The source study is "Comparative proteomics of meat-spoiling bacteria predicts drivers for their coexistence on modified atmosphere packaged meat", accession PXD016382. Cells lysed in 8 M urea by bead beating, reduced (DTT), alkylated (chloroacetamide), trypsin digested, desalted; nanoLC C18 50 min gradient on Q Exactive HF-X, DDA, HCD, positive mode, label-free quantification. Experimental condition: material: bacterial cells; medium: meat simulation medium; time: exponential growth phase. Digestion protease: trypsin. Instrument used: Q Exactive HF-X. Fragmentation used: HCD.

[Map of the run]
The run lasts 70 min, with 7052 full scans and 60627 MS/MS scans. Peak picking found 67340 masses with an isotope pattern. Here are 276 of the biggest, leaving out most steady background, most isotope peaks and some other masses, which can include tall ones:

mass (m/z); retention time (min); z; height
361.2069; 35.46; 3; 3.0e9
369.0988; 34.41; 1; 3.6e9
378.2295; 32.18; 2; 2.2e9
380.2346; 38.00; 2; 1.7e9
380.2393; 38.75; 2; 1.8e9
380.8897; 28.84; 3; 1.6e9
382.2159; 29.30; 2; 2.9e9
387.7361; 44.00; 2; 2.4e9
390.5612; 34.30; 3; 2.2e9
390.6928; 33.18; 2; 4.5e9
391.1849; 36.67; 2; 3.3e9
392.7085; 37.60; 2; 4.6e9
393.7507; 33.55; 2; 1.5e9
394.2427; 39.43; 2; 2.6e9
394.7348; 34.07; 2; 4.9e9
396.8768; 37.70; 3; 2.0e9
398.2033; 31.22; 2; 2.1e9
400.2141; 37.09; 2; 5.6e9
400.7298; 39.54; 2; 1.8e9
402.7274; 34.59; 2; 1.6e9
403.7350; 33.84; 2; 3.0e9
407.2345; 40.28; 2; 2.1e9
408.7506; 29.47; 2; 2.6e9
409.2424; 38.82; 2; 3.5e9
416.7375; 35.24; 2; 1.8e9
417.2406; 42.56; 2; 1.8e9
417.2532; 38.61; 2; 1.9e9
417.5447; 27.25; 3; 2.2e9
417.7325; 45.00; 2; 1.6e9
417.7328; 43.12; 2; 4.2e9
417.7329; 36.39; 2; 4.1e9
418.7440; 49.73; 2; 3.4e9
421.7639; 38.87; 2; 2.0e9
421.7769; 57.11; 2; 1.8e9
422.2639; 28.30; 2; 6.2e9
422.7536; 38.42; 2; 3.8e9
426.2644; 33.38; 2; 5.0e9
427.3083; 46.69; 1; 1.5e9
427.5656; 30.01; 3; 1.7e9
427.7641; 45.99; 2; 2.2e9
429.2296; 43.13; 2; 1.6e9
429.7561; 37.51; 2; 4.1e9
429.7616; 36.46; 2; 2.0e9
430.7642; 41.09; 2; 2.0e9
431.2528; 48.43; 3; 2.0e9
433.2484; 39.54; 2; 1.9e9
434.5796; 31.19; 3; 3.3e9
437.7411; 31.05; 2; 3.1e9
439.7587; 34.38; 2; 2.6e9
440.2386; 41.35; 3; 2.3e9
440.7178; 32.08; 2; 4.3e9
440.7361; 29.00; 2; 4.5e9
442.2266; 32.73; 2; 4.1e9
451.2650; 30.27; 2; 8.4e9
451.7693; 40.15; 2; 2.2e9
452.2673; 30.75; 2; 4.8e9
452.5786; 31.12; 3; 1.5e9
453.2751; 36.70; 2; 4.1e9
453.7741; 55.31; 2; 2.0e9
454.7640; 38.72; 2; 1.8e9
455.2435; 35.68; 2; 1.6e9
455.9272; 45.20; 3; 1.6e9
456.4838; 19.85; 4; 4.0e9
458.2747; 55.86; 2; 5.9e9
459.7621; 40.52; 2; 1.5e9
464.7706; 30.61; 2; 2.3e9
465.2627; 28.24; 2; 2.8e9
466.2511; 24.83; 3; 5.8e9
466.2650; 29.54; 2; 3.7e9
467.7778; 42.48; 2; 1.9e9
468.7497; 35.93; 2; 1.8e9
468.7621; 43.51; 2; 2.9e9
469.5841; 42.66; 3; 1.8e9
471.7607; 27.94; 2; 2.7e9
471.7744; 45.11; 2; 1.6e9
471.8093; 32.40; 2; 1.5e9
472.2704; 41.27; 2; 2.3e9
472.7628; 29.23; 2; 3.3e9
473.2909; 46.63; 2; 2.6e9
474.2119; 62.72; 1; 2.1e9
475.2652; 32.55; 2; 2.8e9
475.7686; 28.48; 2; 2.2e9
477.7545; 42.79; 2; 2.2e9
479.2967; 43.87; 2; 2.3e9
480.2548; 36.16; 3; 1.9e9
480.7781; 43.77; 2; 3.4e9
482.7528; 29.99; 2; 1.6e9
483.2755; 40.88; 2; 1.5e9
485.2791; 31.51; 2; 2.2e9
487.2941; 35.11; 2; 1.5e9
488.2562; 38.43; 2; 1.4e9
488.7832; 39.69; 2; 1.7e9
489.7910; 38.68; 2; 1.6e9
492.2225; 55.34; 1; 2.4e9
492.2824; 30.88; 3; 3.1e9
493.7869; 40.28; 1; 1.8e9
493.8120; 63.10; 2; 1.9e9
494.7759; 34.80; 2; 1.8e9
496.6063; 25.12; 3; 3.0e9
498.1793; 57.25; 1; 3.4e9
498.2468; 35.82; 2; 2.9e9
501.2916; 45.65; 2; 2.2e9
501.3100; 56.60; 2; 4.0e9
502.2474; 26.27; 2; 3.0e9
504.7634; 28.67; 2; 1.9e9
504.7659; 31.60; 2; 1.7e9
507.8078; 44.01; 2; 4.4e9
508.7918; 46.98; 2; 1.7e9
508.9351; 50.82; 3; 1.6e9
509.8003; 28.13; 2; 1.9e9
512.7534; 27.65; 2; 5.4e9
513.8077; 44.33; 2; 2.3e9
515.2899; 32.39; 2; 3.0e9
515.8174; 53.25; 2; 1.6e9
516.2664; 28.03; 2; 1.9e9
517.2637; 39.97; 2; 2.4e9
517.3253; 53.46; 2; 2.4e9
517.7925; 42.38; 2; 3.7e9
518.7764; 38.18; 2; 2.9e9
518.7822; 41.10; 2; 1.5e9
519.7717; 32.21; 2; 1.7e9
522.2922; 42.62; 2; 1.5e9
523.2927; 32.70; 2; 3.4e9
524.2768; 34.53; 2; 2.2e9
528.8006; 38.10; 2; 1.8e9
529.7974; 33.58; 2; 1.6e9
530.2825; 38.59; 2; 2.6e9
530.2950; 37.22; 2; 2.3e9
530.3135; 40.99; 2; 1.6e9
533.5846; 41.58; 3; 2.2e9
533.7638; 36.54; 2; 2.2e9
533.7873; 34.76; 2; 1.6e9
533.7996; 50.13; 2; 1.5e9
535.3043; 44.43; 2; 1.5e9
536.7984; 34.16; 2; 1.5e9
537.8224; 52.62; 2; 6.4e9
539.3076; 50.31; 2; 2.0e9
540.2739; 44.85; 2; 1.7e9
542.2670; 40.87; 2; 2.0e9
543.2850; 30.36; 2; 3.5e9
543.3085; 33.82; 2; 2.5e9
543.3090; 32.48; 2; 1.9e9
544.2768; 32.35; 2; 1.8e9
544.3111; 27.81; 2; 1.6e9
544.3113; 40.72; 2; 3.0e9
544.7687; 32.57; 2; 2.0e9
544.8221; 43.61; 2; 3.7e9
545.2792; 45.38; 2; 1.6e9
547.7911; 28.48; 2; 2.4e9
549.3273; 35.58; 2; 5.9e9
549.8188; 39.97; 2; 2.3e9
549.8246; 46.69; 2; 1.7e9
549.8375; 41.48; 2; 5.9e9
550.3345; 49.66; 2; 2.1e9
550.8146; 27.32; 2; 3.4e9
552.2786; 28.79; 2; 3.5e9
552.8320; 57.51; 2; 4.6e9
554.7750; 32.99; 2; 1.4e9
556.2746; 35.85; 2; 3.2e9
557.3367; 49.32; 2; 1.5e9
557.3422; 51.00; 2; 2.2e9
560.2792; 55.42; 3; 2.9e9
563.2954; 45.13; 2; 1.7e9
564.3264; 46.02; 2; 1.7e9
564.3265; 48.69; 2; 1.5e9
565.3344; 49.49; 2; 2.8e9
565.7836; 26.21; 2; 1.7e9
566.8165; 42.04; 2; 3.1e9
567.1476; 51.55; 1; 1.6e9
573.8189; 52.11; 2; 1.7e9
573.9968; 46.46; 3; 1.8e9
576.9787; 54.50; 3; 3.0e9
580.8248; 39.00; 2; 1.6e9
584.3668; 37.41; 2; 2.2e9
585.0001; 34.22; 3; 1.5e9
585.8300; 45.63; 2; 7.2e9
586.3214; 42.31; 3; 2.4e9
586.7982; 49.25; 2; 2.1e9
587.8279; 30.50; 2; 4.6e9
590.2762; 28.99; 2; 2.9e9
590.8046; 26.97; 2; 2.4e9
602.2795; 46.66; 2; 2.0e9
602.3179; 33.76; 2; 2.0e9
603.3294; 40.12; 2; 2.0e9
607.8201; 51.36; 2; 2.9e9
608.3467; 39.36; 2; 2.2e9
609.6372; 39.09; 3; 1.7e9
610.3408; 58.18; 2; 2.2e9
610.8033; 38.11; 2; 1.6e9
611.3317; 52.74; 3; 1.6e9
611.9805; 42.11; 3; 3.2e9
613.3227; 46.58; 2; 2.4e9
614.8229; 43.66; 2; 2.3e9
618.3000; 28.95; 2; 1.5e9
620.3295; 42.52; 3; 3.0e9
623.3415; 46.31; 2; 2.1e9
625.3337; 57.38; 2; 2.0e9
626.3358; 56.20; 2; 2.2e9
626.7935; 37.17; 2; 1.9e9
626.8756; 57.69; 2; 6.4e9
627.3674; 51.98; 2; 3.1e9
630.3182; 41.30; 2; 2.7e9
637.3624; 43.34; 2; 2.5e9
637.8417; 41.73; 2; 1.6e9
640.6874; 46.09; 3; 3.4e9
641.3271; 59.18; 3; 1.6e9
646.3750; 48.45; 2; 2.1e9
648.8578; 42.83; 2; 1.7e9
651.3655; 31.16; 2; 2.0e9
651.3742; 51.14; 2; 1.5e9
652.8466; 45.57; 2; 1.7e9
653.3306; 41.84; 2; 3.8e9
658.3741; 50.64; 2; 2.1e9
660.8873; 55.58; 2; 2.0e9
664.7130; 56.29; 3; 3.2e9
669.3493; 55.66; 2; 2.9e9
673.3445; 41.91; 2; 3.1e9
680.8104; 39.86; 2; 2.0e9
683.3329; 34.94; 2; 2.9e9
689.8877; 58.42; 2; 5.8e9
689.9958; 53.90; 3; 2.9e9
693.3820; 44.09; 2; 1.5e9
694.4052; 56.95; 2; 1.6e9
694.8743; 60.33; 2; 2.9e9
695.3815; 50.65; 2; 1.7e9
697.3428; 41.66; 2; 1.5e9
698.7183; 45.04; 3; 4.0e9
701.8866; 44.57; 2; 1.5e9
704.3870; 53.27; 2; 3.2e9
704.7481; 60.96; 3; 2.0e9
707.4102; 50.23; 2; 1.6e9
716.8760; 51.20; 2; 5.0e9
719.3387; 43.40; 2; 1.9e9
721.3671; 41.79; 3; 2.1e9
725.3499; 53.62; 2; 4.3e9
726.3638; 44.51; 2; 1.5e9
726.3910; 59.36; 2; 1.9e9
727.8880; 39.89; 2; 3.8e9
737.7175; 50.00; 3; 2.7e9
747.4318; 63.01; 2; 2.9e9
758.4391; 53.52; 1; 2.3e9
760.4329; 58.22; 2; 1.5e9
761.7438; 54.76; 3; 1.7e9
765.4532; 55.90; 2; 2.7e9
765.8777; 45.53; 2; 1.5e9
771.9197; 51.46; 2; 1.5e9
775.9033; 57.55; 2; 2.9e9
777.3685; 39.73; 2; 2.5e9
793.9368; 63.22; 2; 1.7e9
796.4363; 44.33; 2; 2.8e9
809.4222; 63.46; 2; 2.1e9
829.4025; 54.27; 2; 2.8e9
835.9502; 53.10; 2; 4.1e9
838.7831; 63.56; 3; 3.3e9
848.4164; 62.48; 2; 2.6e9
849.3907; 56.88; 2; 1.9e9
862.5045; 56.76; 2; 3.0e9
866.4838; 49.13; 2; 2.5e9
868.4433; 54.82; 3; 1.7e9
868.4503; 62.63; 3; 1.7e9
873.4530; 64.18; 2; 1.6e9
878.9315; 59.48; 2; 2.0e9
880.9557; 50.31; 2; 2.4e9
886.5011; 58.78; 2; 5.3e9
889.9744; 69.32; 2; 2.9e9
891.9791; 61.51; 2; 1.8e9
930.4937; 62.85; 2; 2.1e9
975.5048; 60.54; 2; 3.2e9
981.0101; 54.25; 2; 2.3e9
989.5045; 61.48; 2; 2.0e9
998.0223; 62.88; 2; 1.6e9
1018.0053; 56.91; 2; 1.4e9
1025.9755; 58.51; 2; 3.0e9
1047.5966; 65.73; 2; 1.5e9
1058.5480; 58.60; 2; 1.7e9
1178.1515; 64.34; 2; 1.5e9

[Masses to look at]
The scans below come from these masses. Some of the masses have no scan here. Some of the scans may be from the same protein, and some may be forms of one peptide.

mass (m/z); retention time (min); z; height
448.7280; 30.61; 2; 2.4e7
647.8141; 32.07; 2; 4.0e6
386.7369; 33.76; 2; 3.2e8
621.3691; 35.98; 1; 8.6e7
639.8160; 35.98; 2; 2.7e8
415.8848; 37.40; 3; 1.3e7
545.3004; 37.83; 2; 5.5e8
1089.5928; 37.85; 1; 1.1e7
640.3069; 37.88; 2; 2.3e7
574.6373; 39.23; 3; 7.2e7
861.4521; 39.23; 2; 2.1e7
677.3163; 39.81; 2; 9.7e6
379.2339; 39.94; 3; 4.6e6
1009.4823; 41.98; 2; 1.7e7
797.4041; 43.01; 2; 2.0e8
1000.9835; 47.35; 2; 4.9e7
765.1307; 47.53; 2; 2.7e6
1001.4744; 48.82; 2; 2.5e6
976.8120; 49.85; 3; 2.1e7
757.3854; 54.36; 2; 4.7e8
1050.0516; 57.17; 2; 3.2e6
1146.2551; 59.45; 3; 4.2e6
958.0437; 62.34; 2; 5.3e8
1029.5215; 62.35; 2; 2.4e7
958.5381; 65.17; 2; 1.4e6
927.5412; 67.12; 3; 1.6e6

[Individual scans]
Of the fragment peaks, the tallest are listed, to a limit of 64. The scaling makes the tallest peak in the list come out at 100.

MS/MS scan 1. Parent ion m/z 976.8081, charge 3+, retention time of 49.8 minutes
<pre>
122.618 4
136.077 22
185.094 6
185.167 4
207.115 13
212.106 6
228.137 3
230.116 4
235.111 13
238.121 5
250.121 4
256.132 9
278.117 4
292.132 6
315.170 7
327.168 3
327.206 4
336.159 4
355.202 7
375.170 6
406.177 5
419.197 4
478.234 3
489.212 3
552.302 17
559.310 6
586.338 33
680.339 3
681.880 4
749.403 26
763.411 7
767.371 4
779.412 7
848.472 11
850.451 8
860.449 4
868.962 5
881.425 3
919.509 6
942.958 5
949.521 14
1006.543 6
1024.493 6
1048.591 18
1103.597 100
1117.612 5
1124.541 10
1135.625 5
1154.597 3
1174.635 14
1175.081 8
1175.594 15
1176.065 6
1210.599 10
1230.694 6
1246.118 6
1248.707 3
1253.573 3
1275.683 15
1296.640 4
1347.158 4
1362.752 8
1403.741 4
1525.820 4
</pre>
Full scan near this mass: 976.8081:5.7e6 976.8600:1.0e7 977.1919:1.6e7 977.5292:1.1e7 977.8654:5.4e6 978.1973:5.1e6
Matches:
- YATTAATSLYSGPYKVEGWNGTNNSFK with an M+1 precursor, highly likely
What each peak is:
  136.077 immonium Y
  207.115 a2+
  235.111 b2+
  336.159 b3+
  419.197 b4-H2O+
  478.234 y4-NH3+
  680.339 b7+
  767.371 b8+
  881.425 y8+
  942.958 y17++
  1024.493 y18++
  1124.541 y20++
  1175.081 y21++
  1210.599 y22++
  1246.118 y23++
  1253.573 y11+
  1296.640 y24++
  1347.158 y25++

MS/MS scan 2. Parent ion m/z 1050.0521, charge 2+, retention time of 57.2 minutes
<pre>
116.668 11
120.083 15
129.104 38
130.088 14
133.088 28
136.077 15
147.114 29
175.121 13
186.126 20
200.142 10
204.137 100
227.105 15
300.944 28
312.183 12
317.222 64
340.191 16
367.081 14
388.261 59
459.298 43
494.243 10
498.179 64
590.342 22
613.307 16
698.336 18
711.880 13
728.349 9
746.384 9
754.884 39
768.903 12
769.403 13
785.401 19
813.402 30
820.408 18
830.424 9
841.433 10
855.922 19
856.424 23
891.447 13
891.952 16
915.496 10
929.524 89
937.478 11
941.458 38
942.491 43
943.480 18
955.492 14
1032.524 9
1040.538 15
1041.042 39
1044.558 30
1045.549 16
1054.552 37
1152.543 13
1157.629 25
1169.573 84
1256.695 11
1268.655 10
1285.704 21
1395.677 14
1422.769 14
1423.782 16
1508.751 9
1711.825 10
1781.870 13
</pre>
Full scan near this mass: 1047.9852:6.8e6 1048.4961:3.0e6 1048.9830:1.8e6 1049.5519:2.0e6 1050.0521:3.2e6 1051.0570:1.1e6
Matches:
- VDSFLNHQIDPELMAAIGK with an M+1 precursor, almost certain
What each peak is:
  120.083 immonium F
  129.104 y1-H2O+
  130.088 y1-NH3+
  147.114 y1+
  186.126 y2-H2O+
  204.137 y2+
  227.105 PE internal
  317.222 y3+
  340.191 PEL internal
  388.261 y4+
  459.298 y5+
  494.243 HQID internal
  590.342 y6+
  613.307 PELMAA internal
  698.336 b12++
  711.880 y13++
  754.884 b13++
  768.903 y14++
  769.403 y14++ 13C
  785.401 a7+
  813.402 b7+
  820.408 b14++
  855.922 b15++
  856.424 b15++ 13C
  891.447 b16++
  891.952 b16++ 13C
  929.524 y9+
  941.458 b8+
  942.491 y17++
  1040.538 precursor-H2O++
  1041.042 precursor-NH3++
  1044.558 y10+
  1054.552 b9+
  1152.543 b10-NH3+
  1157.629 y11+
  1169.573 b10+
  1268.655 y12-NH3+
  1285.704 y12+
  1395.677 b12+
  1422.769 y13+
  1423.782 y13+ 13C
  1508.751 b13+
  1781.870 b16+

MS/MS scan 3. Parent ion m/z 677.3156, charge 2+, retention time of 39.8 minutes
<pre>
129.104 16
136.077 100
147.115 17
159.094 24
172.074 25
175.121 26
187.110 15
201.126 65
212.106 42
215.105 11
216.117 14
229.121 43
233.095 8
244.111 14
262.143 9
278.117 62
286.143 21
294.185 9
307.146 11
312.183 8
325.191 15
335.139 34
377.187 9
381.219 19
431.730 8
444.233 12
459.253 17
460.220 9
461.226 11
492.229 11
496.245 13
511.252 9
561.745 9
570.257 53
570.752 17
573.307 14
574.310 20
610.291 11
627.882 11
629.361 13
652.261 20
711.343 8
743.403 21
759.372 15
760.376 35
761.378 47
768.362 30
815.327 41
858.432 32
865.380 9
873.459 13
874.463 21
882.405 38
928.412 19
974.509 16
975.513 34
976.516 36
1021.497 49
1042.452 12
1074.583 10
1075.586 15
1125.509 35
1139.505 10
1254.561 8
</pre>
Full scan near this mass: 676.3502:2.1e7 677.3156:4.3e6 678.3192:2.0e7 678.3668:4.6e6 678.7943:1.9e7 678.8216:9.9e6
Matches:
- VEGWNGTNN[Deamidated]SFK, highly likely
What each peak is:
  129.104 y1-H2O+
  147.115 y1+
  159.094 immonium W
  201.126 a2+
  229.121 b2+
  286.143 b3+
  294.185 y2+
  381.219 y3+
  496.245 y4+
  610.291 y5+
  711.343 y6+
  768.362 y7+
  865.380 y8-NH3+
  882.405 y8+
  1125.509 y10+
  1254.561 y11+

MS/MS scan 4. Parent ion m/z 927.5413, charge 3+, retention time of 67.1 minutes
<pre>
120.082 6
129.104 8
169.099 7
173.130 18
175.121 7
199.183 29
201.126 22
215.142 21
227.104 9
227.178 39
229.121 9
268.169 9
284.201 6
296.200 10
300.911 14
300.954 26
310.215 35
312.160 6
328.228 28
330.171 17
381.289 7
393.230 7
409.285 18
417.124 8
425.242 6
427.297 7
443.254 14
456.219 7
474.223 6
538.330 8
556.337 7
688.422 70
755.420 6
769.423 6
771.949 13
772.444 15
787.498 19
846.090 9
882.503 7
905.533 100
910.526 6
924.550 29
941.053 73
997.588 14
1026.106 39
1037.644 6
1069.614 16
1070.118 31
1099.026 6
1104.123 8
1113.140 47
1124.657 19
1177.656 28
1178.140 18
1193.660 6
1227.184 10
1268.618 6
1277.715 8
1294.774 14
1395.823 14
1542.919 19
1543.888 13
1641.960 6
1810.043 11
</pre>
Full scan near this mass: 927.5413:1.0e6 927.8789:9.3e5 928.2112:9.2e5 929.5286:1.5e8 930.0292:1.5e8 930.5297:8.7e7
Matches:
- ILTVESSGIAPAVFTGLSLHVPVVFAR, almost certain
What each peak is:
  120.082 immonium F
  169.099 AP internal
  173.130 TV-CO internal
  175.121 y1+
  199.183 a2+
  201.126 TV internal
  215.142 LT internal
  227.178 b2+
  229.121 VE internal
  268.169 PAV internal
  296.200 VPV internal
  310.215 b3-H2O+
  312.160 TVE-H2O internal
  328.228 b3+
  330.171 TVE internal
  393.230 y3+
  409.285 b4-H2O+
  427.297 b4+
  443.254 LTVE internal
  538.330 b5-H2O+
  556.337 b5+
  688.422 y6+
  769.423 b8-H2O+
  771.949 y14++
  787.498 y7+
  882.503 b9-H2O+
  905.533 y17++
  924.550 y8+
  941.053 y18++
  997.588 y19++
  1026.106 y20++
  1037.644 y9+
  1069.614 y21++
  1070.118 y21++ 13C
  1104.123 y22-H2O++
  1113.140 y22++
  1124.657 y10+
  1177.656 y23++
  1227.184 y24++
  1277.715 y25++
  1294.774 y12+
  1395.823 y13+
  1542.919 y14+
  1641.960 y15+
  1810.043 y17+

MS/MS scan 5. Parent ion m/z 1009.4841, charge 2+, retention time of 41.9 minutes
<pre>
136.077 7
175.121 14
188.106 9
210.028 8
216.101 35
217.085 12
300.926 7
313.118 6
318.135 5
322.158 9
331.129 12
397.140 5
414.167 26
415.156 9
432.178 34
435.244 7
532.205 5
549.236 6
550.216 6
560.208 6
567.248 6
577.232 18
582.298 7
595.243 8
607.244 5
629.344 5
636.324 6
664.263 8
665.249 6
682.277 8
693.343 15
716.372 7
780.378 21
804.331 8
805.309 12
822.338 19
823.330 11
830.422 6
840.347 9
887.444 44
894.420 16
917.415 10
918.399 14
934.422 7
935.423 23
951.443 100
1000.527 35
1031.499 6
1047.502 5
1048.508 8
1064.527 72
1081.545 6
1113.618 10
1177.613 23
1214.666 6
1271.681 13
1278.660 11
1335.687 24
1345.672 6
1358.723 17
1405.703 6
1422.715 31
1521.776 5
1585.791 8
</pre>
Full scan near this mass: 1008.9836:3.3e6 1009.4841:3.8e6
Matches:
- NTDTYSGTIIGNSGSNLM[Oxidation]R with an M+1 precursor, almost certain
What each peak is:
  136.077 immonium Y
  175.121 y1+
  188.106 a2+
  216.101 b2+
  217.085 TD internal
  313.118 b3-H2O+
  318.135 TDT internal
  322.158 y2+
  331.129 b3+
  414.167 b4-H2O+
  432.178 b4+
  435.244 y3+
  567.248 a5+
  577.232 b5-H2O+
  595.243 b5+
  629.344 y6-CH4SO+
  636.324 y5+
  664.263 b6-H2O+
  665.249 b6-NH3+
  682.277 b6+
  693.343 y6+
  780.378 y7+
  822.338 b8-H2O+
  830.422 y8-CH4SO+
  840.347 b8+
  887.444 y9-CH4SO+
  894.420 y8+
  934.422 y9-NH3+
  935.423 b9-H2O+
  951.443 y9+
  1000.527 y10-CH4SO+
  1047.502 y10-NH3+
  1048.508 b10-H2O+
  1064.527 y10+
  1113.618 y11-CH4SO+
  1177.613 y11+
  1214.666 y12-CH4SO+
  1271.681 y13-CH4SO+
  1278.660 y12+
  1335.687 y13+
  1358.723 y14-CH4SO+
  1405.703 y14-NH3+
  1422.715 y14+
  1521.776 y15-CH4SO+
  1585.791 y15+

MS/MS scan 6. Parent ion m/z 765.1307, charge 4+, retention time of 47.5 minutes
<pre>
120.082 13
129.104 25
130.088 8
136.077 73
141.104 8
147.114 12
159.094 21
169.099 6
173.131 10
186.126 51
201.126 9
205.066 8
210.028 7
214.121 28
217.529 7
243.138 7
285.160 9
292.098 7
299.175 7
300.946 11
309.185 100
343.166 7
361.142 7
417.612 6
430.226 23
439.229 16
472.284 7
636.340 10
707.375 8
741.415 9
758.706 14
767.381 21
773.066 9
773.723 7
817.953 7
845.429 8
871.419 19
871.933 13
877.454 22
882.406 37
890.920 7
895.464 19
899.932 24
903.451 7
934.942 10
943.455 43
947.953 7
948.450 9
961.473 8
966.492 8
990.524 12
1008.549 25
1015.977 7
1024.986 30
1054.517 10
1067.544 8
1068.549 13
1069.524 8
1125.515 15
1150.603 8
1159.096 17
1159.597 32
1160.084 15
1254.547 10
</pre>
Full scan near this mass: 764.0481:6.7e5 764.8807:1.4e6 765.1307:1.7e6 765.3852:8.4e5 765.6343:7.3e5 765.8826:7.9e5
Matches:
- KYATTAATSLYSGPYKVEGWN[Deamidated]GTNNSFK with an M+1 precursor, highly likely
What each peak is:
  120.082 immonium F
  129.104 y1-H2O+
  130.088 y1-NH3+
  136.077 immonium Y
  147.114 y1+
  159.094 immonium W
  173.131 SL-CO internal
  201.126 SL internal
  439.229 b9-H2O++
  636.340 b6+
  707.375 b7+
  767.381 y7+
  871.419 y15++
  877.454 b9-H2O+
  882.406 y8+
  890.920 y16-H2O++
  895.464 b9+
  899.932 y16++
  934.942 y17-NH3++
  943.455 y17++
  966.492 b18++
  990.524 b10-H2O+
  1008.549 b10+
  1015.977 y18-H2O++
  1024.986 y18++
  1125.515 y10+
  1254.547 y11+

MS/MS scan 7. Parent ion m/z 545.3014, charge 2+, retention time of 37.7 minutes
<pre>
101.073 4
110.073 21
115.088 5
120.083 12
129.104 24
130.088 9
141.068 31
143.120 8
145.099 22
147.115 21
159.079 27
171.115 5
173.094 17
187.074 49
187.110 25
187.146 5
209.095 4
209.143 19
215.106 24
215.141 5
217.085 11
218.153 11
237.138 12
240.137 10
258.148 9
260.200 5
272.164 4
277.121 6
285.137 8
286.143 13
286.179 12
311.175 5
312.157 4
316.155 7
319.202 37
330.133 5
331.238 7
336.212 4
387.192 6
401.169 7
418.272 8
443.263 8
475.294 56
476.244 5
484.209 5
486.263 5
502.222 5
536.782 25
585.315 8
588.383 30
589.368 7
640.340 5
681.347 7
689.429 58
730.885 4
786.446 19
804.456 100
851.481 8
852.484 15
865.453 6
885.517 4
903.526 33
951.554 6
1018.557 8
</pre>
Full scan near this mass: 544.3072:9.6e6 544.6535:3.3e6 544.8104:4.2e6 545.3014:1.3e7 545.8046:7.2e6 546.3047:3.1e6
Matches:
- ADVDTLGVTAK, almost certain
What each peak is:
  129.104 y1-H2O+
  130.088 y1-NH3+
  143.120 LG-CO internal
  145.099 TA-CO internal
  147.115 y1+
  159.079 a2+
  171.115 LG internal
  173.094 TA internal
  187.074 b2+
  187.110 DV-CO internal
  187.146 TL-CO internal
  215.106 DV internal
  215.141 TL internal
  217.085 DT internal
  218.153 y2+
  258.148 a3+
  272.164 TLG internal
  286.143 b3+
  286.179 y6-NH3++
  316.155 VDT internal
  319.202 y3+
  330.133 DVD internal
  336.212 y7-H2O++
  387.192 DTLG internal
  401.169 b4+
  418.272 y4+
  443.263 y9-H2O++
  475.294 y5+
  484.209 b5-H2O+
  502.222 b5+
  536.782 precursor-NH3++
  588.383 y6+
  689.429 y7+
  786.446 y8-H2O+
  804.456 y8+
  885.517 y9-H2O+
  903.526 y9+
  1018.557 y10+

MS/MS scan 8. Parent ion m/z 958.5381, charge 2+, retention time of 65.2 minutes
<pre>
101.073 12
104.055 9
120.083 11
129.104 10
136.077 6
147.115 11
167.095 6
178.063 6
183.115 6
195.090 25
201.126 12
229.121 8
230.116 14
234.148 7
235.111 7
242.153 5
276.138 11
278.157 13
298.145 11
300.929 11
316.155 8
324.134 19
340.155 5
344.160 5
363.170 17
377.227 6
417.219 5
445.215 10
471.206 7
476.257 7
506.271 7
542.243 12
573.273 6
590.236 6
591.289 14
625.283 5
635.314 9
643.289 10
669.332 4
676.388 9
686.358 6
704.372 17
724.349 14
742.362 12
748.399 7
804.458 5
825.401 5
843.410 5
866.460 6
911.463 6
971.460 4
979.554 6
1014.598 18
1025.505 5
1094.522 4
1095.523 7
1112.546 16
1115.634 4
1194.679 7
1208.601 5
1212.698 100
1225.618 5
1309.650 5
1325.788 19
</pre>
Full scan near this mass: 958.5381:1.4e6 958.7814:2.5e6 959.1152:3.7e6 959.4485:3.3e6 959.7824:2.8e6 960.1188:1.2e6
Matches:
- N[Deamidated]LSFQLPTPIQTLDISK, almost certain
What each peak is:
  101.073 immonium Q
  120.083 immonium F
  129.104 y1-H2O+
  147.115 y1+
  201.126 a2+
  229.121 b2+
  230.116 QT internal
  234.148 y2+
  235.111 SF internal
  242.153 QL internal
  276.138 FQ internal
  298.145 b3-H2O+
  316.155 b3+
  363.170 SFQ internal
  445.215 b4-H2O+
  476.257 LSFQ internal
  573.273 b5-H2O+
  591.289 b5+
  686.358 b6-H2O+
  704.372 b6+
  804.458 y7+
  1014.598 y9+
  1212.698 y11+
  1325.788 y12+

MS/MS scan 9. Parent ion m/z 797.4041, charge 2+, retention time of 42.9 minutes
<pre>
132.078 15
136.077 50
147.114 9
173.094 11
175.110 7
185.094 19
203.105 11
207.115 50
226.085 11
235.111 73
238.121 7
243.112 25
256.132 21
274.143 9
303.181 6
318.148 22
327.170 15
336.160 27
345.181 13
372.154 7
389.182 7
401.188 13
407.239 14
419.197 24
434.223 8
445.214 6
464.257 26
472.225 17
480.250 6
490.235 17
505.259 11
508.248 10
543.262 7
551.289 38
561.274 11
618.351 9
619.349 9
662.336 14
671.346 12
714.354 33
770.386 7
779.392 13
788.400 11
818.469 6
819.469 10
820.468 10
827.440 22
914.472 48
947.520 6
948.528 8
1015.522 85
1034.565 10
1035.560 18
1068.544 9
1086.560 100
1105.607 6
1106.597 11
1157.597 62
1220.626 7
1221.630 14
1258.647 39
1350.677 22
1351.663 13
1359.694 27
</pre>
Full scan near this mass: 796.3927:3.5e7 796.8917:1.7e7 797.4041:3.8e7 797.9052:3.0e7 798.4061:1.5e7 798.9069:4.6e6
Matches:
- YATTAATSLYSGPYK, almost certain
What each peak is:
  136.077 immonium Y
  147.114 y1+
  173.094 AT internal
  175.110 TT-CO internal
  185.094 TT-H2O internal
  203.105 TT internal
  207.115 a2+
  235.111 b2+
  256.132 ATT-H2O internal
  274.143 ATT internal
  318.148 b3-H2O+
  336.160 b3+
  345.181 ATTA internal
  419.197 b4-H2O+
  464.257 y4+
  480.250 a5+
  490.235 b5-H2O+
  508.248 b5+
  551.289 y5+
  561.274 b6-H2O+
  671.346 y13-H2O++
  714.354 y6+
  788.400 precursor-H2O++
  827.440 y7+
  914.472 y8+
  1015.522 y9+
  1068.544 y10-H2O+
  1086.560 y10+
  1157.597 y11+
  1258.647 y12+
  1359.694 y13+
Apparently also in the isolation window: NQEDASQSILAMQR [z=2] - b2+ 243.112, y2+ 303.181, b3+ 372.154, y3+ 434.223, y4+ 505.259, y5+ 618.351, y7+ 818.469

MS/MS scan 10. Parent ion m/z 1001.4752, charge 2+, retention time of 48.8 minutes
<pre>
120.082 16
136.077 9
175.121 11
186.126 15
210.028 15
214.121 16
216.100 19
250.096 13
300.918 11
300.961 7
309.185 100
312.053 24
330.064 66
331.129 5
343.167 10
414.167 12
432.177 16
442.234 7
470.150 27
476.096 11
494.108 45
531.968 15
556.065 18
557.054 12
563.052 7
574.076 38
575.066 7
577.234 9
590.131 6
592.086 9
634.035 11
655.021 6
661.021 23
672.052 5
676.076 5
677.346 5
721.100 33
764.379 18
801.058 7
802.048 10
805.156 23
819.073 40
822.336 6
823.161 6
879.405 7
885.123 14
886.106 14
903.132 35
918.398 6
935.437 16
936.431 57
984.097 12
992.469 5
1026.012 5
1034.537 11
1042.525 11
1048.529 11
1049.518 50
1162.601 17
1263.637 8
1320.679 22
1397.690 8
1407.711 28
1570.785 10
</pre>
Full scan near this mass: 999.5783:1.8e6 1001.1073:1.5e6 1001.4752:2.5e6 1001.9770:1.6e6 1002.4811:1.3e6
Matches:
- NTDTYSGTIIGN[Deamidated]SGSNLMR, almost certain
What each peak is:
  136.077 immonium Y
  175.121 y1+
  216.100 b2+
  331.129 b3+
  414.167 b4-H2O+
  432.177 b4+
  577.234 b5-H2O+
  677.346 y6+
  764.379 y7+
  822.336 b8-H2O+
  879.405 y8+
  935.437 y18-H2O++
  936.431 y9+
  992.469 precursor-H2O++
  1049.518 y10+
  1162.601 y11+
  1263.637 y12+
  1320.679 y13+
  1407.711 y14+
  1570.785 y15+

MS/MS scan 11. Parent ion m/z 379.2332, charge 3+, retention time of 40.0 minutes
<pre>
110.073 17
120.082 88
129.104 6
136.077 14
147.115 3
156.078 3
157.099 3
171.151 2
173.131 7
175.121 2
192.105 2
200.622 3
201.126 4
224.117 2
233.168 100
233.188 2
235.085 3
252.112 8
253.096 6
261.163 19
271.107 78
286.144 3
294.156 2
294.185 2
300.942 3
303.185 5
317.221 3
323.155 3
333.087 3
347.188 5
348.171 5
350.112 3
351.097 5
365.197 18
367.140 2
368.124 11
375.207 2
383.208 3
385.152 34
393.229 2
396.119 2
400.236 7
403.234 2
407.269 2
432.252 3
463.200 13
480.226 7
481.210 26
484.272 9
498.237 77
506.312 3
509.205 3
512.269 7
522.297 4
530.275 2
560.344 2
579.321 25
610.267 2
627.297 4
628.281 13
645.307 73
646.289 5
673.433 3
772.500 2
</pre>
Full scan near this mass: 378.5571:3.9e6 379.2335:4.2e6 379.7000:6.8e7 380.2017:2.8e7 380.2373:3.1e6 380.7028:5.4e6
Matches:
- YTVVLKN[Deamidated]GLK, more likely than not
What each peak is:
  129.104 y1-H2O+
  136.077 immonium Y
  147.115 y1+
  317.221 y3+
  432.252 y4+
  560.344 y5+
  673.433 y6+
  772.500 y7+

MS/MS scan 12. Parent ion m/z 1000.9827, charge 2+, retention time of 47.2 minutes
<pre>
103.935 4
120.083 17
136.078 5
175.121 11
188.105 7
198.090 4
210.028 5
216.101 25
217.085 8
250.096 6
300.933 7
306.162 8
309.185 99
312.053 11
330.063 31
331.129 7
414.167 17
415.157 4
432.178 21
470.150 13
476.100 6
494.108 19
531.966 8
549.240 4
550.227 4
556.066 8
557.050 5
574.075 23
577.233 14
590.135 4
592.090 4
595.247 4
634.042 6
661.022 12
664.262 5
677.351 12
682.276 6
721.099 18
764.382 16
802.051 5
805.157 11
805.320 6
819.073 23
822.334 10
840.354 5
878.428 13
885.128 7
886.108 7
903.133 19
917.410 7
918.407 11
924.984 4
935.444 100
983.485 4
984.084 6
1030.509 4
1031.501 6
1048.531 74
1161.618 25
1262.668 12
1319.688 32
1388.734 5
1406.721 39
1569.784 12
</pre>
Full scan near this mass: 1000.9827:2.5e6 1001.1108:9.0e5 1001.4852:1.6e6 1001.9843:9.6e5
Against scan 10, this peptide measures about 0.98 Da lighter. The peaks in common include scan 10's b2+, b3+, b4+, y1+, y6+ and y7+. Shifted by that mass: that scan's y8+ to 878.428, y9+ to 935.444, y10+ to 1048.531, y11+ to 1161.618, y12+ to 1262.668.
Matches:
- NTDTYSGTIIGNSGSNLMR, highly likely
What each peak is:
  136.078 immonium Y
  175.121 y1+
  188.105 a2+
  198.090 b2-H2O+
  216.101 b2+
  217.085 TD internal
  306.162 y2+
  331.129 b3+
  414.167 b4-H2O+
  432.178 b4+
  577.233 b5-H2O+
  595.247 b5+
  664.262 b6-H2O+
  677.351 y6+
  682.276 b6+
  764.382 y7+
  822.334 b8-H2O+
  840.354 b8+
  878.428 y8+
  935.444 y9+
  1031.501 y10-NH3+
  1048.531 y10+
  1161.618 y11+
  1262.668 y12+
  1319.688 y13+
  1406.721 y14+
  1569.784 y15+

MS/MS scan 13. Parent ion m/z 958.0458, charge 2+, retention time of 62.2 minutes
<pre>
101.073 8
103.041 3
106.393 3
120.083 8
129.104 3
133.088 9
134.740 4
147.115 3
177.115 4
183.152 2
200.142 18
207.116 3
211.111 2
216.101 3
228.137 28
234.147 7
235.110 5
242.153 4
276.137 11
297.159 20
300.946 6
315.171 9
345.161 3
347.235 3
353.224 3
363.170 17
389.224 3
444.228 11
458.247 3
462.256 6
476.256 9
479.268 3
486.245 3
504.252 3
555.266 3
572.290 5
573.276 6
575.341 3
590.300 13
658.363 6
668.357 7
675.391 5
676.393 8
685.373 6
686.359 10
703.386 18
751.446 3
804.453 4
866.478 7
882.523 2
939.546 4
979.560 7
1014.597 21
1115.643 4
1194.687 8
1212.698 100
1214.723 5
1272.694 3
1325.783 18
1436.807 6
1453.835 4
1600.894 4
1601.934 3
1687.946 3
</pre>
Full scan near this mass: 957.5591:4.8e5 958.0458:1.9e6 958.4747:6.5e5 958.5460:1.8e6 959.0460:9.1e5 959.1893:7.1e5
Against scan 8, this peptide measures about 0.98 Da lighter. The peaks in common include scan 8's y1+, y2+, y7+, y9+, y11+ and y12+. Shifted by that mass: that scan's b2+ to 228.137, b3+ to 315.171, b5+ to 590.300, b6+ to 703.386.
Matches:
- NLSFQLPTPIQTLDISK, almost certain
What each peak is:
  101.073 immonium Q
  120.083 immonium F
  129.104 y1-H2O+
  147.115 y1+
  200.142 a2+
  207.116 SF-CO internal
  211.111 b2-NH3+
  228.137 b2+
  234.147 y2+
  235.110 SF internal
  242.153 QL internal
  276.137 FQ internal
  297.159 b3-H2O+
  315.171 b3+
  345.161 SFQ-H2O internal
  347.235 y3+
  363.170 SFQ internal
  389.224 FQL internal
  444.228 b4-H2O+
  462.256 y4+
  476.256 LSFQ internal
  572.290 b5-H2O+
  573.276 b5-NH3+
  575.341 y5+
  590.300 b5+
  675.391 a6+
  676.393 y6+
  685.373 b6-H2O+
  686.359 b6-NH3+
  703.386 b6+
  804.453 y7+
  1014.597 y9+
  1115.643 y10+
  1194.687 y11-H2O+
  1212.698 y11+
  1325.783 y12+
  1436.807 b13-NH3+
  1453.835 y13+
  1600.894 y14+
  1687.946 y15+

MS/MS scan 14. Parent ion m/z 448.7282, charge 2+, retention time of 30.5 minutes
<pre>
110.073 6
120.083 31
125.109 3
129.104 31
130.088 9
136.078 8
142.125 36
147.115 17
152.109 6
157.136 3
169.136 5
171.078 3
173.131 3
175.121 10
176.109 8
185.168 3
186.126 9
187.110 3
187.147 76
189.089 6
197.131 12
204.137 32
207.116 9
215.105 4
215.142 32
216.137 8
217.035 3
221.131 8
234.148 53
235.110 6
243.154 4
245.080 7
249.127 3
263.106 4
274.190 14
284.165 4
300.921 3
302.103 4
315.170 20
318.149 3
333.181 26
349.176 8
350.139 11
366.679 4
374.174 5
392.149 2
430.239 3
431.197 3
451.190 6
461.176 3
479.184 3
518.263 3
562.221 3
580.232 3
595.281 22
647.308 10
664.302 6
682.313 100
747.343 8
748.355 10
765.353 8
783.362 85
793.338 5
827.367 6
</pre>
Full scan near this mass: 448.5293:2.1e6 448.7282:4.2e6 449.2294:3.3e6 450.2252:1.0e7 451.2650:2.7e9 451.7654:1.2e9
Matches:
- ITSFDEGK, highly likely
What each peak is:
  120.083 immonium F
  129.104 y1-H2O+
  130.088 y1-NH3+
  147.115 y1+
  171.078 TS-H2O internal
  186.126 y2-H2O+
  187.110 y2-NH3+
  187.147 a2+
  189.089 TS internal
  197.131 b2-H2O+
  204.137 y2+
  207.116 SF-CO internal
  215.142 b2+
  235.110 SF internal
  245.080 DE internal
  263.106 FD internal
  284.165 b3-H2O+
  302.103 DEG internal
  315.170 y3-H2O+
  333.181 y3+
  350.139 SFD internal
  392.149 FDE internal
  451.190 TSFD internal
  479.184 SFDE internal
  595.281 y5+
  664.302 y6-H2O+
  682.313 y6+
  765.353 y7-H2O+
  783.362 y7+

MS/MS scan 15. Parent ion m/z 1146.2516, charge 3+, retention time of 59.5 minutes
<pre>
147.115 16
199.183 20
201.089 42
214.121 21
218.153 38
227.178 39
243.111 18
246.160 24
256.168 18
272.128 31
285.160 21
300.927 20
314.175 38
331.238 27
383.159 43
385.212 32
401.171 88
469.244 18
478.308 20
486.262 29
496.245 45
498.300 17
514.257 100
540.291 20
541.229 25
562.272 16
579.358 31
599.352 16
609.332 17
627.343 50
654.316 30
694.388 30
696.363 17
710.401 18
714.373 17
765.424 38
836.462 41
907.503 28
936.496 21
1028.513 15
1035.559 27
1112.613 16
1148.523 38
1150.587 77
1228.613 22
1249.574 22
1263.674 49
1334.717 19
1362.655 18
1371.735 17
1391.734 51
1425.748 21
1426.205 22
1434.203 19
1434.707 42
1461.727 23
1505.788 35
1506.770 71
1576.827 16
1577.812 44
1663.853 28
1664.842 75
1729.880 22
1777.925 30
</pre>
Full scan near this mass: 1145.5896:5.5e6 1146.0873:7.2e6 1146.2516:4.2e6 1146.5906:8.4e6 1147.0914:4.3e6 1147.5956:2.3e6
Matches:
- SLTLPDDVWTADVYSFTKEITNHIM[Oxidation]IDHR with an M+3 precursor, less likely
- ALALGVTM[Oxidation]MTYPEAVQEQIMQTTSIAVAGAHGK with an M+3 precursor, less likely
- SLTLPDDVW[Oxidation]TADVYSFTKEITNHIMIDHR with an M+3 precursor, less likely
What each peak is, assuming the first:
  469.244 y7++
  540.291 y4+
  609.332 b6-H2O+
  627.343 b6+
  1664.842 y28-H2O++

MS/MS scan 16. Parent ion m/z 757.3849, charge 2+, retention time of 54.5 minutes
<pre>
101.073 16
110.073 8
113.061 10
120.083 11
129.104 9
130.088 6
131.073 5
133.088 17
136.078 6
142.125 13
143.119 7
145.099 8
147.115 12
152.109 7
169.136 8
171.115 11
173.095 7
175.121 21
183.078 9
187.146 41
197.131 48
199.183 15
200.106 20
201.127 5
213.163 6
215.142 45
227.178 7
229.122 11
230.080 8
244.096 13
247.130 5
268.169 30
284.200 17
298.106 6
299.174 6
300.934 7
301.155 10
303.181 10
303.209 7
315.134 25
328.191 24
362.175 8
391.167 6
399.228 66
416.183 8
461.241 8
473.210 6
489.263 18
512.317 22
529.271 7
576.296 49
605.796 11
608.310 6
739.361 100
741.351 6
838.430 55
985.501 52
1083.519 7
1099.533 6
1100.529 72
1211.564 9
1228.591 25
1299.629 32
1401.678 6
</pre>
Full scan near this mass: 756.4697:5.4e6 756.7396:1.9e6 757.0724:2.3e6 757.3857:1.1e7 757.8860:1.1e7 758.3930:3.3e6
Matches:
- LTAQDFVYSWQR, almost certain
What each peak is:
  101.073 immonium Q
  120.083 immonium F
  136.078 immonium Y
  145.099 TA-CO internal
  173.095 TA internal
  175.121 y1+
  187.146 a2+
  197.131 b2-H2O+
  200.106 AQ internal
  215.142 b2+
  244.096 QD internal
  268.169 b3-H2O+
  301.155 TAQ internal
  303.181 y2+
  315.134 AQD internal
  362.175 DFV internal
  391.167 QDF internal
  416.183 TAQD internal
  489.263 y3+
  529.271 b5+
  576.296 y4+
  605.796 y9-H2O++
  739.361 y5+
  838.430 y6+
  985.501 y7+
  1100.529 y8+
  1211.564 y9-NH3+
  1228.591 y9+
  1299.629 y10+

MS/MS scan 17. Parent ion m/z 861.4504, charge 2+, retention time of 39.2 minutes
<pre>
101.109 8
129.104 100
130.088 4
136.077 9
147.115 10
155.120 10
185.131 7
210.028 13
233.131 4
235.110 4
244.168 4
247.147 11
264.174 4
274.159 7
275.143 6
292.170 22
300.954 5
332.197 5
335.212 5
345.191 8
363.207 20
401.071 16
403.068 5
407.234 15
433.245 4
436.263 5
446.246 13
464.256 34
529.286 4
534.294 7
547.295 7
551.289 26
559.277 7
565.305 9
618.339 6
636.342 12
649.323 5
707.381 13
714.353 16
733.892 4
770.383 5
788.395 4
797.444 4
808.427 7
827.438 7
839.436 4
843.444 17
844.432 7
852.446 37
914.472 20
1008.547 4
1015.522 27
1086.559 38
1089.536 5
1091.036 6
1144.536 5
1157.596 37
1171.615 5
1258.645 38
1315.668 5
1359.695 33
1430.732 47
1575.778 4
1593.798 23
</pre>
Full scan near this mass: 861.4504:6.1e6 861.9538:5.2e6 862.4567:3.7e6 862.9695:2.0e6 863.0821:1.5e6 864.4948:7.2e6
Against scan 9, the neutral mass is about 128.09 Da heavier. Recurring here: that scan's y5+, y6+, y7+, y8+, y9+, y10+, y11+ and y13+. Moved by the same mass: scan 9's b2+ to 363.207 (b3+ here), b3+ to 464.256 (b4+ here), b5+ to 636.342 (b6+ here).
Matches:
- KYATTAATSLYSGPYK, almost certain
What each peak is:
  101.109 a1+
  129.104 y1-H2O+
  130.088 y1-NH3+
  136.077 immonium Y
  147.115 y1+
  235.110 YA internal
  264.174 a2+
  274.159 b2-H2O+
  275.143 b2-NH3+
  292.170 b2+
  335.212 a3+
  363.207 b3+
  407.234 y3+
  436.263 a4+
  446.246 b4-H2O+
  464.256 b4+
  547.295 b5-H2O+
  551.289 y5+
  565.305 b5+
  636.342 b6+
  707.381 b7+
  714.353 y6+
  788.395 b15++
  808.427 b8+
  827.438 y7+
  852.446 precursor-H2O++
  914.472 y8+
  1008.547 b10+
  1015.522 y9+
  1086.559 y10+
  1157.596 y11+
  1171.615 b11+
  1258.645 b12+
  1315.668 b13+
  1359.695 y13+
  1430.732 y14+
  1575.778 b15+
  1593.798 y15+

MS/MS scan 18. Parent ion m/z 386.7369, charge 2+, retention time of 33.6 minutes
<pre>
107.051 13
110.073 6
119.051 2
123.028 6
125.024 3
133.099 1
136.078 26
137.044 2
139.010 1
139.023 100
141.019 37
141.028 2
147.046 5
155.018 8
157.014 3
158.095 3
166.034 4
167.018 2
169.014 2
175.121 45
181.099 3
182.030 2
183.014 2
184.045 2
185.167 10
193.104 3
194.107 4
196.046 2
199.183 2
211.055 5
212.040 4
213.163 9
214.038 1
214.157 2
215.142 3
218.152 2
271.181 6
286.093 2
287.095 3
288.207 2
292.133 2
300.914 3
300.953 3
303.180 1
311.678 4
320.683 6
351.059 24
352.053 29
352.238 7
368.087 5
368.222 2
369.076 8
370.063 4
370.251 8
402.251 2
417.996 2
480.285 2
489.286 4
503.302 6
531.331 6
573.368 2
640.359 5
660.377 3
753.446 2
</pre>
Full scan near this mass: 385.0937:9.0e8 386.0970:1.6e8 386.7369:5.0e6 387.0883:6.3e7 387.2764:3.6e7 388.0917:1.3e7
Matches: unassigned

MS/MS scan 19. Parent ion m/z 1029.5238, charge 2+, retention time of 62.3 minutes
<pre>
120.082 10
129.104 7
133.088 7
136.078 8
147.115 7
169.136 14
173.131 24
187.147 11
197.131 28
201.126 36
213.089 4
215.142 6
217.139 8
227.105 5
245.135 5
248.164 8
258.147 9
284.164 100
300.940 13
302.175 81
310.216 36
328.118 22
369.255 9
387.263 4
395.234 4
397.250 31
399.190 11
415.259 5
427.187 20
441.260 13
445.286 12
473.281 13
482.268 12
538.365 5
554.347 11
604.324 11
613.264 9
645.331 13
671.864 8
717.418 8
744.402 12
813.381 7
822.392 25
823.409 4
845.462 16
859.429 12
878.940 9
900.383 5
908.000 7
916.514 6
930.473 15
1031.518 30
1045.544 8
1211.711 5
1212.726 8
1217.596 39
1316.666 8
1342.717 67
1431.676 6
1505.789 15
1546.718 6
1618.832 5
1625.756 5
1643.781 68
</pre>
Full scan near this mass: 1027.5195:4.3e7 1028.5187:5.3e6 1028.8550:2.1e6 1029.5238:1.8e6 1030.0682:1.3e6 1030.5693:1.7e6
Matches:
- SLTLPDDVWTADVYSFTK, almost certain
What each peak is:
  120.082 immonium F
  129.104 y1-H2O+
  136.078 immonium Y
  147.115 y1+
  173.131 a2+
  187.147 LT-CO internal
  197.131 LT-H2O internal
  201.126 b2+
  213.089 PD internal
  215.142 LT internal
  248.164 y2+
  284.164 b3-H2O+
  302.175 b3+
  328.118 PDD internal
  387.263 a4+
  395.234 y3+
  397.250 b4-H2O+
  415.259 b4+
  427.187 PDDV internal
  482.268 y4+
  645.331 y5+
  744.402 y6+
  813.381 y14-H2O++
  822.392 y14++
  859.429 y7+
  878.940 y15++
  930.473 y8+
  1031.518 y9+
  1217.596 y10+
  1316.666 y11+
  1546.718 y13+
  1625.756 y14-H2O+
  1643.781 y14+

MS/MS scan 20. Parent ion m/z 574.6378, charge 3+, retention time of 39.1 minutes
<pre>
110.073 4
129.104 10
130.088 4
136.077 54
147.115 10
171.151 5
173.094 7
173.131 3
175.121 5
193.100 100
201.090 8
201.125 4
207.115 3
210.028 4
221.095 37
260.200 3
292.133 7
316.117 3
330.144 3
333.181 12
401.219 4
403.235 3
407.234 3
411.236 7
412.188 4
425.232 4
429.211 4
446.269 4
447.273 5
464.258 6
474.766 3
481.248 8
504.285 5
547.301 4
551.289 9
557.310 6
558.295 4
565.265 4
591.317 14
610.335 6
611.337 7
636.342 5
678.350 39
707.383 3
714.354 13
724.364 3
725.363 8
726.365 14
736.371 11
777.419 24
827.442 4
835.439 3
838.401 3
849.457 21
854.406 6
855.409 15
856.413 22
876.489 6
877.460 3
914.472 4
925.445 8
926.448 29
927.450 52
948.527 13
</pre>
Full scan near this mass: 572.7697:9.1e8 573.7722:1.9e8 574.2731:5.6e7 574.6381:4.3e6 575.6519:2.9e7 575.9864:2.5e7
Same neutral mass as scan 17, in a different charge state and at about the same time. The peaks in common include that scan's b6+, b7+, y1+, y3+, y5+, y6+, y7+ and y8+.
Matches:
- KYATTAATSLYSGPYK, almost certain
What each peak is:
  129.104 y1-H2O+
  130.088 y1-NH3+
  136.077 immonium Y
  147.115 y1+
  407.234 y3+
  464.258 b4+
  551.289 y5+
  636.342 b6+
  707.383 b7+
  714.354 y6+
  827.442 y7+
  877.460 b9-H2O+
  914.472 y8+

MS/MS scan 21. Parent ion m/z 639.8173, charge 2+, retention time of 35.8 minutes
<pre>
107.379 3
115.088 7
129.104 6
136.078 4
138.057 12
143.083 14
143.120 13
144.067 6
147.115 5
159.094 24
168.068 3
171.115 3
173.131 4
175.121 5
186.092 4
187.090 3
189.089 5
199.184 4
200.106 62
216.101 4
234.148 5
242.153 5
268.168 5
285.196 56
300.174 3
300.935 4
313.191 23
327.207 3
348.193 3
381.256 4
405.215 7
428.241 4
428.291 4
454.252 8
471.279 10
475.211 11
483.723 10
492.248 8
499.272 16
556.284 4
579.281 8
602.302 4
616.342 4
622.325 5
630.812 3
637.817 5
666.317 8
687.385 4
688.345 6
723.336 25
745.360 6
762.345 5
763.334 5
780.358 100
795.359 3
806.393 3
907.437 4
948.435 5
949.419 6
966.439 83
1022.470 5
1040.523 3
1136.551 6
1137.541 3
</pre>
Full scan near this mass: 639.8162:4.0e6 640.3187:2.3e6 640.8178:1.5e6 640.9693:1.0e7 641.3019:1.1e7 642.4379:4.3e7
Matches:
- AAGLWGGSSSGNSK, almost certain
What each peak is:
  115.088 a2+
  129.104 y1-H2O+
  143.083 b2+
  143.120 GL-CO internal
  147.115 y1+
  159.094 immonium W
  171.115 GL internal
  200.106 b3+
  234.148 y2+
  242.153 AGL internal
  285.196 a4+
  300.174 LW internal
  313.191 b4+
  348.193 y3+
  405.215 y4+
  471.279 a5+
  475.211 y10-NH3++
  483.723 y10++
  492.248 y5+
  499.272 b5+
  579.281 y6+
  630.812 precursor-H2O++
  666.317 y7+
  723.336 y8+
  762.345 y9-H2O+
  763.334 y9-NH3+
  780.358 y9+
  948.435 y10-H2O+
  949.419 y10-NH3+
  966.439 y10+
  1136.551 y12+

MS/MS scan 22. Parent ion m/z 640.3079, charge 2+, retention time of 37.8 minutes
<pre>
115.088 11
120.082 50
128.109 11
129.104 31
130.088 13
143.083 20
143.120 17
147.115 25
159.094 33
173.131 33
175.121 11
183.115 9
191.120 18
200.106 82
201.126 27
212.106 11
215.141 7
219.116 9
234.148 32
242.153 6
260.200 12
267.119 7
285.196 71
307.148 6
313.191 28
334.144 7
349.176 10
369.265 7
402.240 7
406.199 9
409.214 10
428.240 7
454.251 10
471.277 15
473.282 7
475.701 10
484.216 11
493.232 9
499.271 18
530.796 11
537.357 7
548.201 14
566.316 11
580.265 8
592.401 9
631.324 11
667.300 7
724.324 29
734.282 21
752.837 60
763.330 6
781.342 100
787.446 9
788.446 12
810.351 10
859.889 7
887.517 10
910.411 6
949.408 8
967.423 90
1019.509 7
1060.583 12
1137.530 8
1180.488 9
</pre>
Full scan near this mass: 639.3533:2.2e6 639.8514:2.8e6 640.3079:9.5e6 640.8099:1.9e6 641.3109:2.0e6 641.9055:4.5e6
Against scan 21, the neutral mass is about 0.98 Da heavier. Recurring here: that scan's b2+, b3+, b4+, b5+, y1+ and y2+. Shifted by that mass: that scan's y3+ to 349.176, y4+ to 406.199, y5+ to 493.232, y6+ to 580.265, y7+ to 667.300.
Matches:
- AAGLWGGSSSGN[Deamidated]SK, almost certain
What each peak is:
  115.088 a2+
  129.104 y1-H2O+
  130.088 y1-NH3+
  143.083 b2+
  147.115 y1+
  159.094 immonium W
  200.106 b3+
  234.148 y2+
  242.153 AGL internal
  285.196 a4+
  313.191 b4+
  349.176 y3+
  406.199 y4+
  471.277 a5+
  475.701 y10-NH3++
  484.216 y10++
  493.232 y5+
  499.271 b5+
  580.265 y6+
  667.300 y7+
  724.324 y8+
  763.330 y9-H2O+
  781.342 y9+
  949.408 y10-H2O+
  967.423 y10+
  1137.530 y12+

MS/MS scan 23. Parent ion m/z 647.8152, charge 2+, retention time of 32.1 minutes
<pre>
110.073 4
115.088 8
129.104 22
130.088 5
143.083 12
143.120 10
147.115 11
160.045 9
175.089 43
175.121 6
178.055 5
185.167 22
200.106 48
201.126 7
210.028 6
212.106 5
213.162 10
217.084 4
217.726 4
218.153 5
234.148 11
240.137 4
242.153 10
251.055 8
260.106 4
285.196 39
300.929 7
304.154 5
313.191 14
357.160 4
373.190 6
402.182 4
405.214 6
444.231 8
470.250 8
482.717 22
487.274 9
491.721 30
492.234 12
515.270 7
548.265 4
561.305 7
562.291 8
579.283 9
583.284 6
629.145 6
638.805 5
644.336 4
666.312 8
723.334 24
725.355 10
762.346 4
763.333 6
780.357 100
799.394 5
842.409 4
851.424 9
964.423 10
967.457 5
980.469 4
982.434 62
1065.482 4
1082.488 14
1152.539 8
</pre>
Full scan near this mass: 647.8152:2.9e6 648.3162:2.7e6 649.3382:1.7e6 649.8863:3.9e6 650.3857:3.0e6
Compared with scan 21, the neutral mass is about 16.00 Da heavier. Recurring here: scan 21's b4+, y1+, y2+, y4+, y6+, y7+, y8+ and y9+. Moved by the same mass, divided by the ion's charge: scan 21's b5+ to 515.270, y10+ to 982.434, y10++ to 491.721, y12+ to 1152.539.
Matches:
- AAGLW[Oxidation]GGSSSGNSK, highly likely
What each peak is:
  115.088 a2+
  129.104 y1-H2O+
  130.088 y1-NH3+
  143.083 b2+
  147.115 y1+
  200.106 b3+
  234.148 y2+
  242.153 AGL internal
  260.106 W[Oxidation]G internal
  285.196 a4+
  313.191 b4+
  373.190 GLW[Oxidation] internal
  405.214 y4+
  444.231 AGLW[Oxidation] internal
  482.717 y10-H2O++
  487.274 a5+
  491.721 y10++
  515.270 b5+
  548.265 y11++
  579.283 y6+
  638.805 precursor-H2O++
  666.312 y7+
  723.334 y8+
  762.346 y9-H2O+
  763.333 y9-NH3+
  780.357 y9+
  964.423 y10-H2O+
  982.434 y10+
  1152.539 y12+

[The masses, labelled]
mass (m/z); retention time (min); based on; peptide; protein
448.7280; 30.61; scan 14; ITSFDEGK; xpt
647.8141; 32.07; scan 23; AAGLW[Oxidation]GGSSSGNSK; Peptide ABC transporter substrate-binding protein (A0ABS7V131)
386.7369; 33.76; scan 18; unlabelled; -
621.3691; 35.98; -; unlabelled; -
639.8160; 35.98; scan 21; AAGLWGGSSSGNSK; Peptide ABC transporter substrate-binding protein (A0ABS7V131)
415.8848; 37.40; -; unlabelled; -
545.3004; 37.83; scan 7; ADVDTLGVTAK; Peptide ABC transporter substrate-binding protein (A0ABS7V131)
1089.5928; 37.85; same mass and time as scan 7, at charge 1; ADVDTLGVTAK; Peptide ABC transporter substrate-binding protein (A0ABS7V131)
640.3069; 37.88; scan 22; AAGLWGGSSSGN[Deamidated]SK; Peptide ABC transporter substrate-binding protein (A0ABS7V131)
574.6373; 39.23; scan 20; KYATTAATSLYSGPYK; Peptide ABC transporter substrate-binding protein (A0ABS7V131)
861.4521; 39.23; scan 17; KYATTAATSLYSGPYK; Peptide ABC transporter substrate-binding protein (A0ABS7V131)
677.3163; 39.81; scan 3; VEGWNGTNN[Deamidated]SFK; Peptide ABC transporter substrate-binding protein (A0ABS7V131)
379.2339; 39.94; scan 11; YTVVLKN[Deamidated]GLK (uncertain); Peptide ABC transporter substrate-binding protein (A0ABS7V131), if the peptide is right
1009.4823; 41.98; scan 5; NTDTYSGTIIGNSGSNLM[Oxidation]R with an M+1 precursor; Peptide ABC transporter substrate-binding protein (A0ABS7V131)
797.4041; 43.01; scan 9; YATTAATSLYSGPYK; Peptide ABC transporter substrate-binding protein (A0ABS7V131)
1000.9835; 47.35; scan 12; NTDTYSGTIIGNSGSNLMR; Peptide ABC transporter substrate-binding protein (A0ABS7V131)
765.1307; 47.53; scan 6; KYATTAATSLYSGPYKVEGWN[Deamidated]GTNNSFK with an M+1 precursor; Peptide ABC transporter substrate-binding protein (A0ABS7V131)
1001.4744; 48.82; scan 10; NTDTYSGTIIGN[Deamidated]SGSNLMR; Peptide ABC transporter substrate-binding protein (A0ABS7V131)
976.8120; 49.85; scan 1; YATTAATSLYSGPYKVEGWNGTNNSFK with an M+1 precursor; Peptide ABC transporter substrate-binding protein (A0ABS7V131)
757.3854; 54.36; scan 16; LTAQDFVYSWQR; Peptide ABC transporter substrate-binding protein (A0ABS7V131)
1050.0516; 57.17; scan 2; VDSFLNHQIDPELMAAIGK with an M+1 precursor; xpt
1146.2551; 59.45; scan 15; SLTLPDDVWTADVYSFTKEITNHIM[Oxidation]IDHR with an M+3 precursor (only a guess); xpt, if the peptide is right
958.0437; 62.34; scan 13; NLSFQLPTPIQTLDISK; Peptide ABC transporter substrate-binding protein (A0ABS7V131)
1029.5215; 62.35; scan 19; SLTLPDDVWTADVYSFTK; xpt
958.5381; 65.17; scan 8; N[Deamidated]LSFQLPTPIQTLDISK; Peptide ABC transporter substrate-binding protein (A0ABS7V131)
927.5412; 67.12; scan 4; ILTVESSGIAPAVFTGLSLHVPVVFAR; xpt

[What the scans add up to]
- Scans 1, 3, 5, 6, 7, 8, 9, 10, 12, 13, 16, 17, 20, 21, 22 and 23: 10 peptides of Peptide ABC transporter substrate-binding protein (KIJ07_01280, A0ABS7V131). These scans cover residues 23-72, 112-123, 151-161 and 199-226 of its 545 residues. Scan 11 may belong here too.
- Scans 2, 4, 14 and 19: 4 peptides of Xanthine phosphoribosyltransferase (xpt, A0AB35FZD8). These scans cover residues 22-40, 54-80, 84-101 and 178-185 of its 190 residues. Scan 15 may belong here too.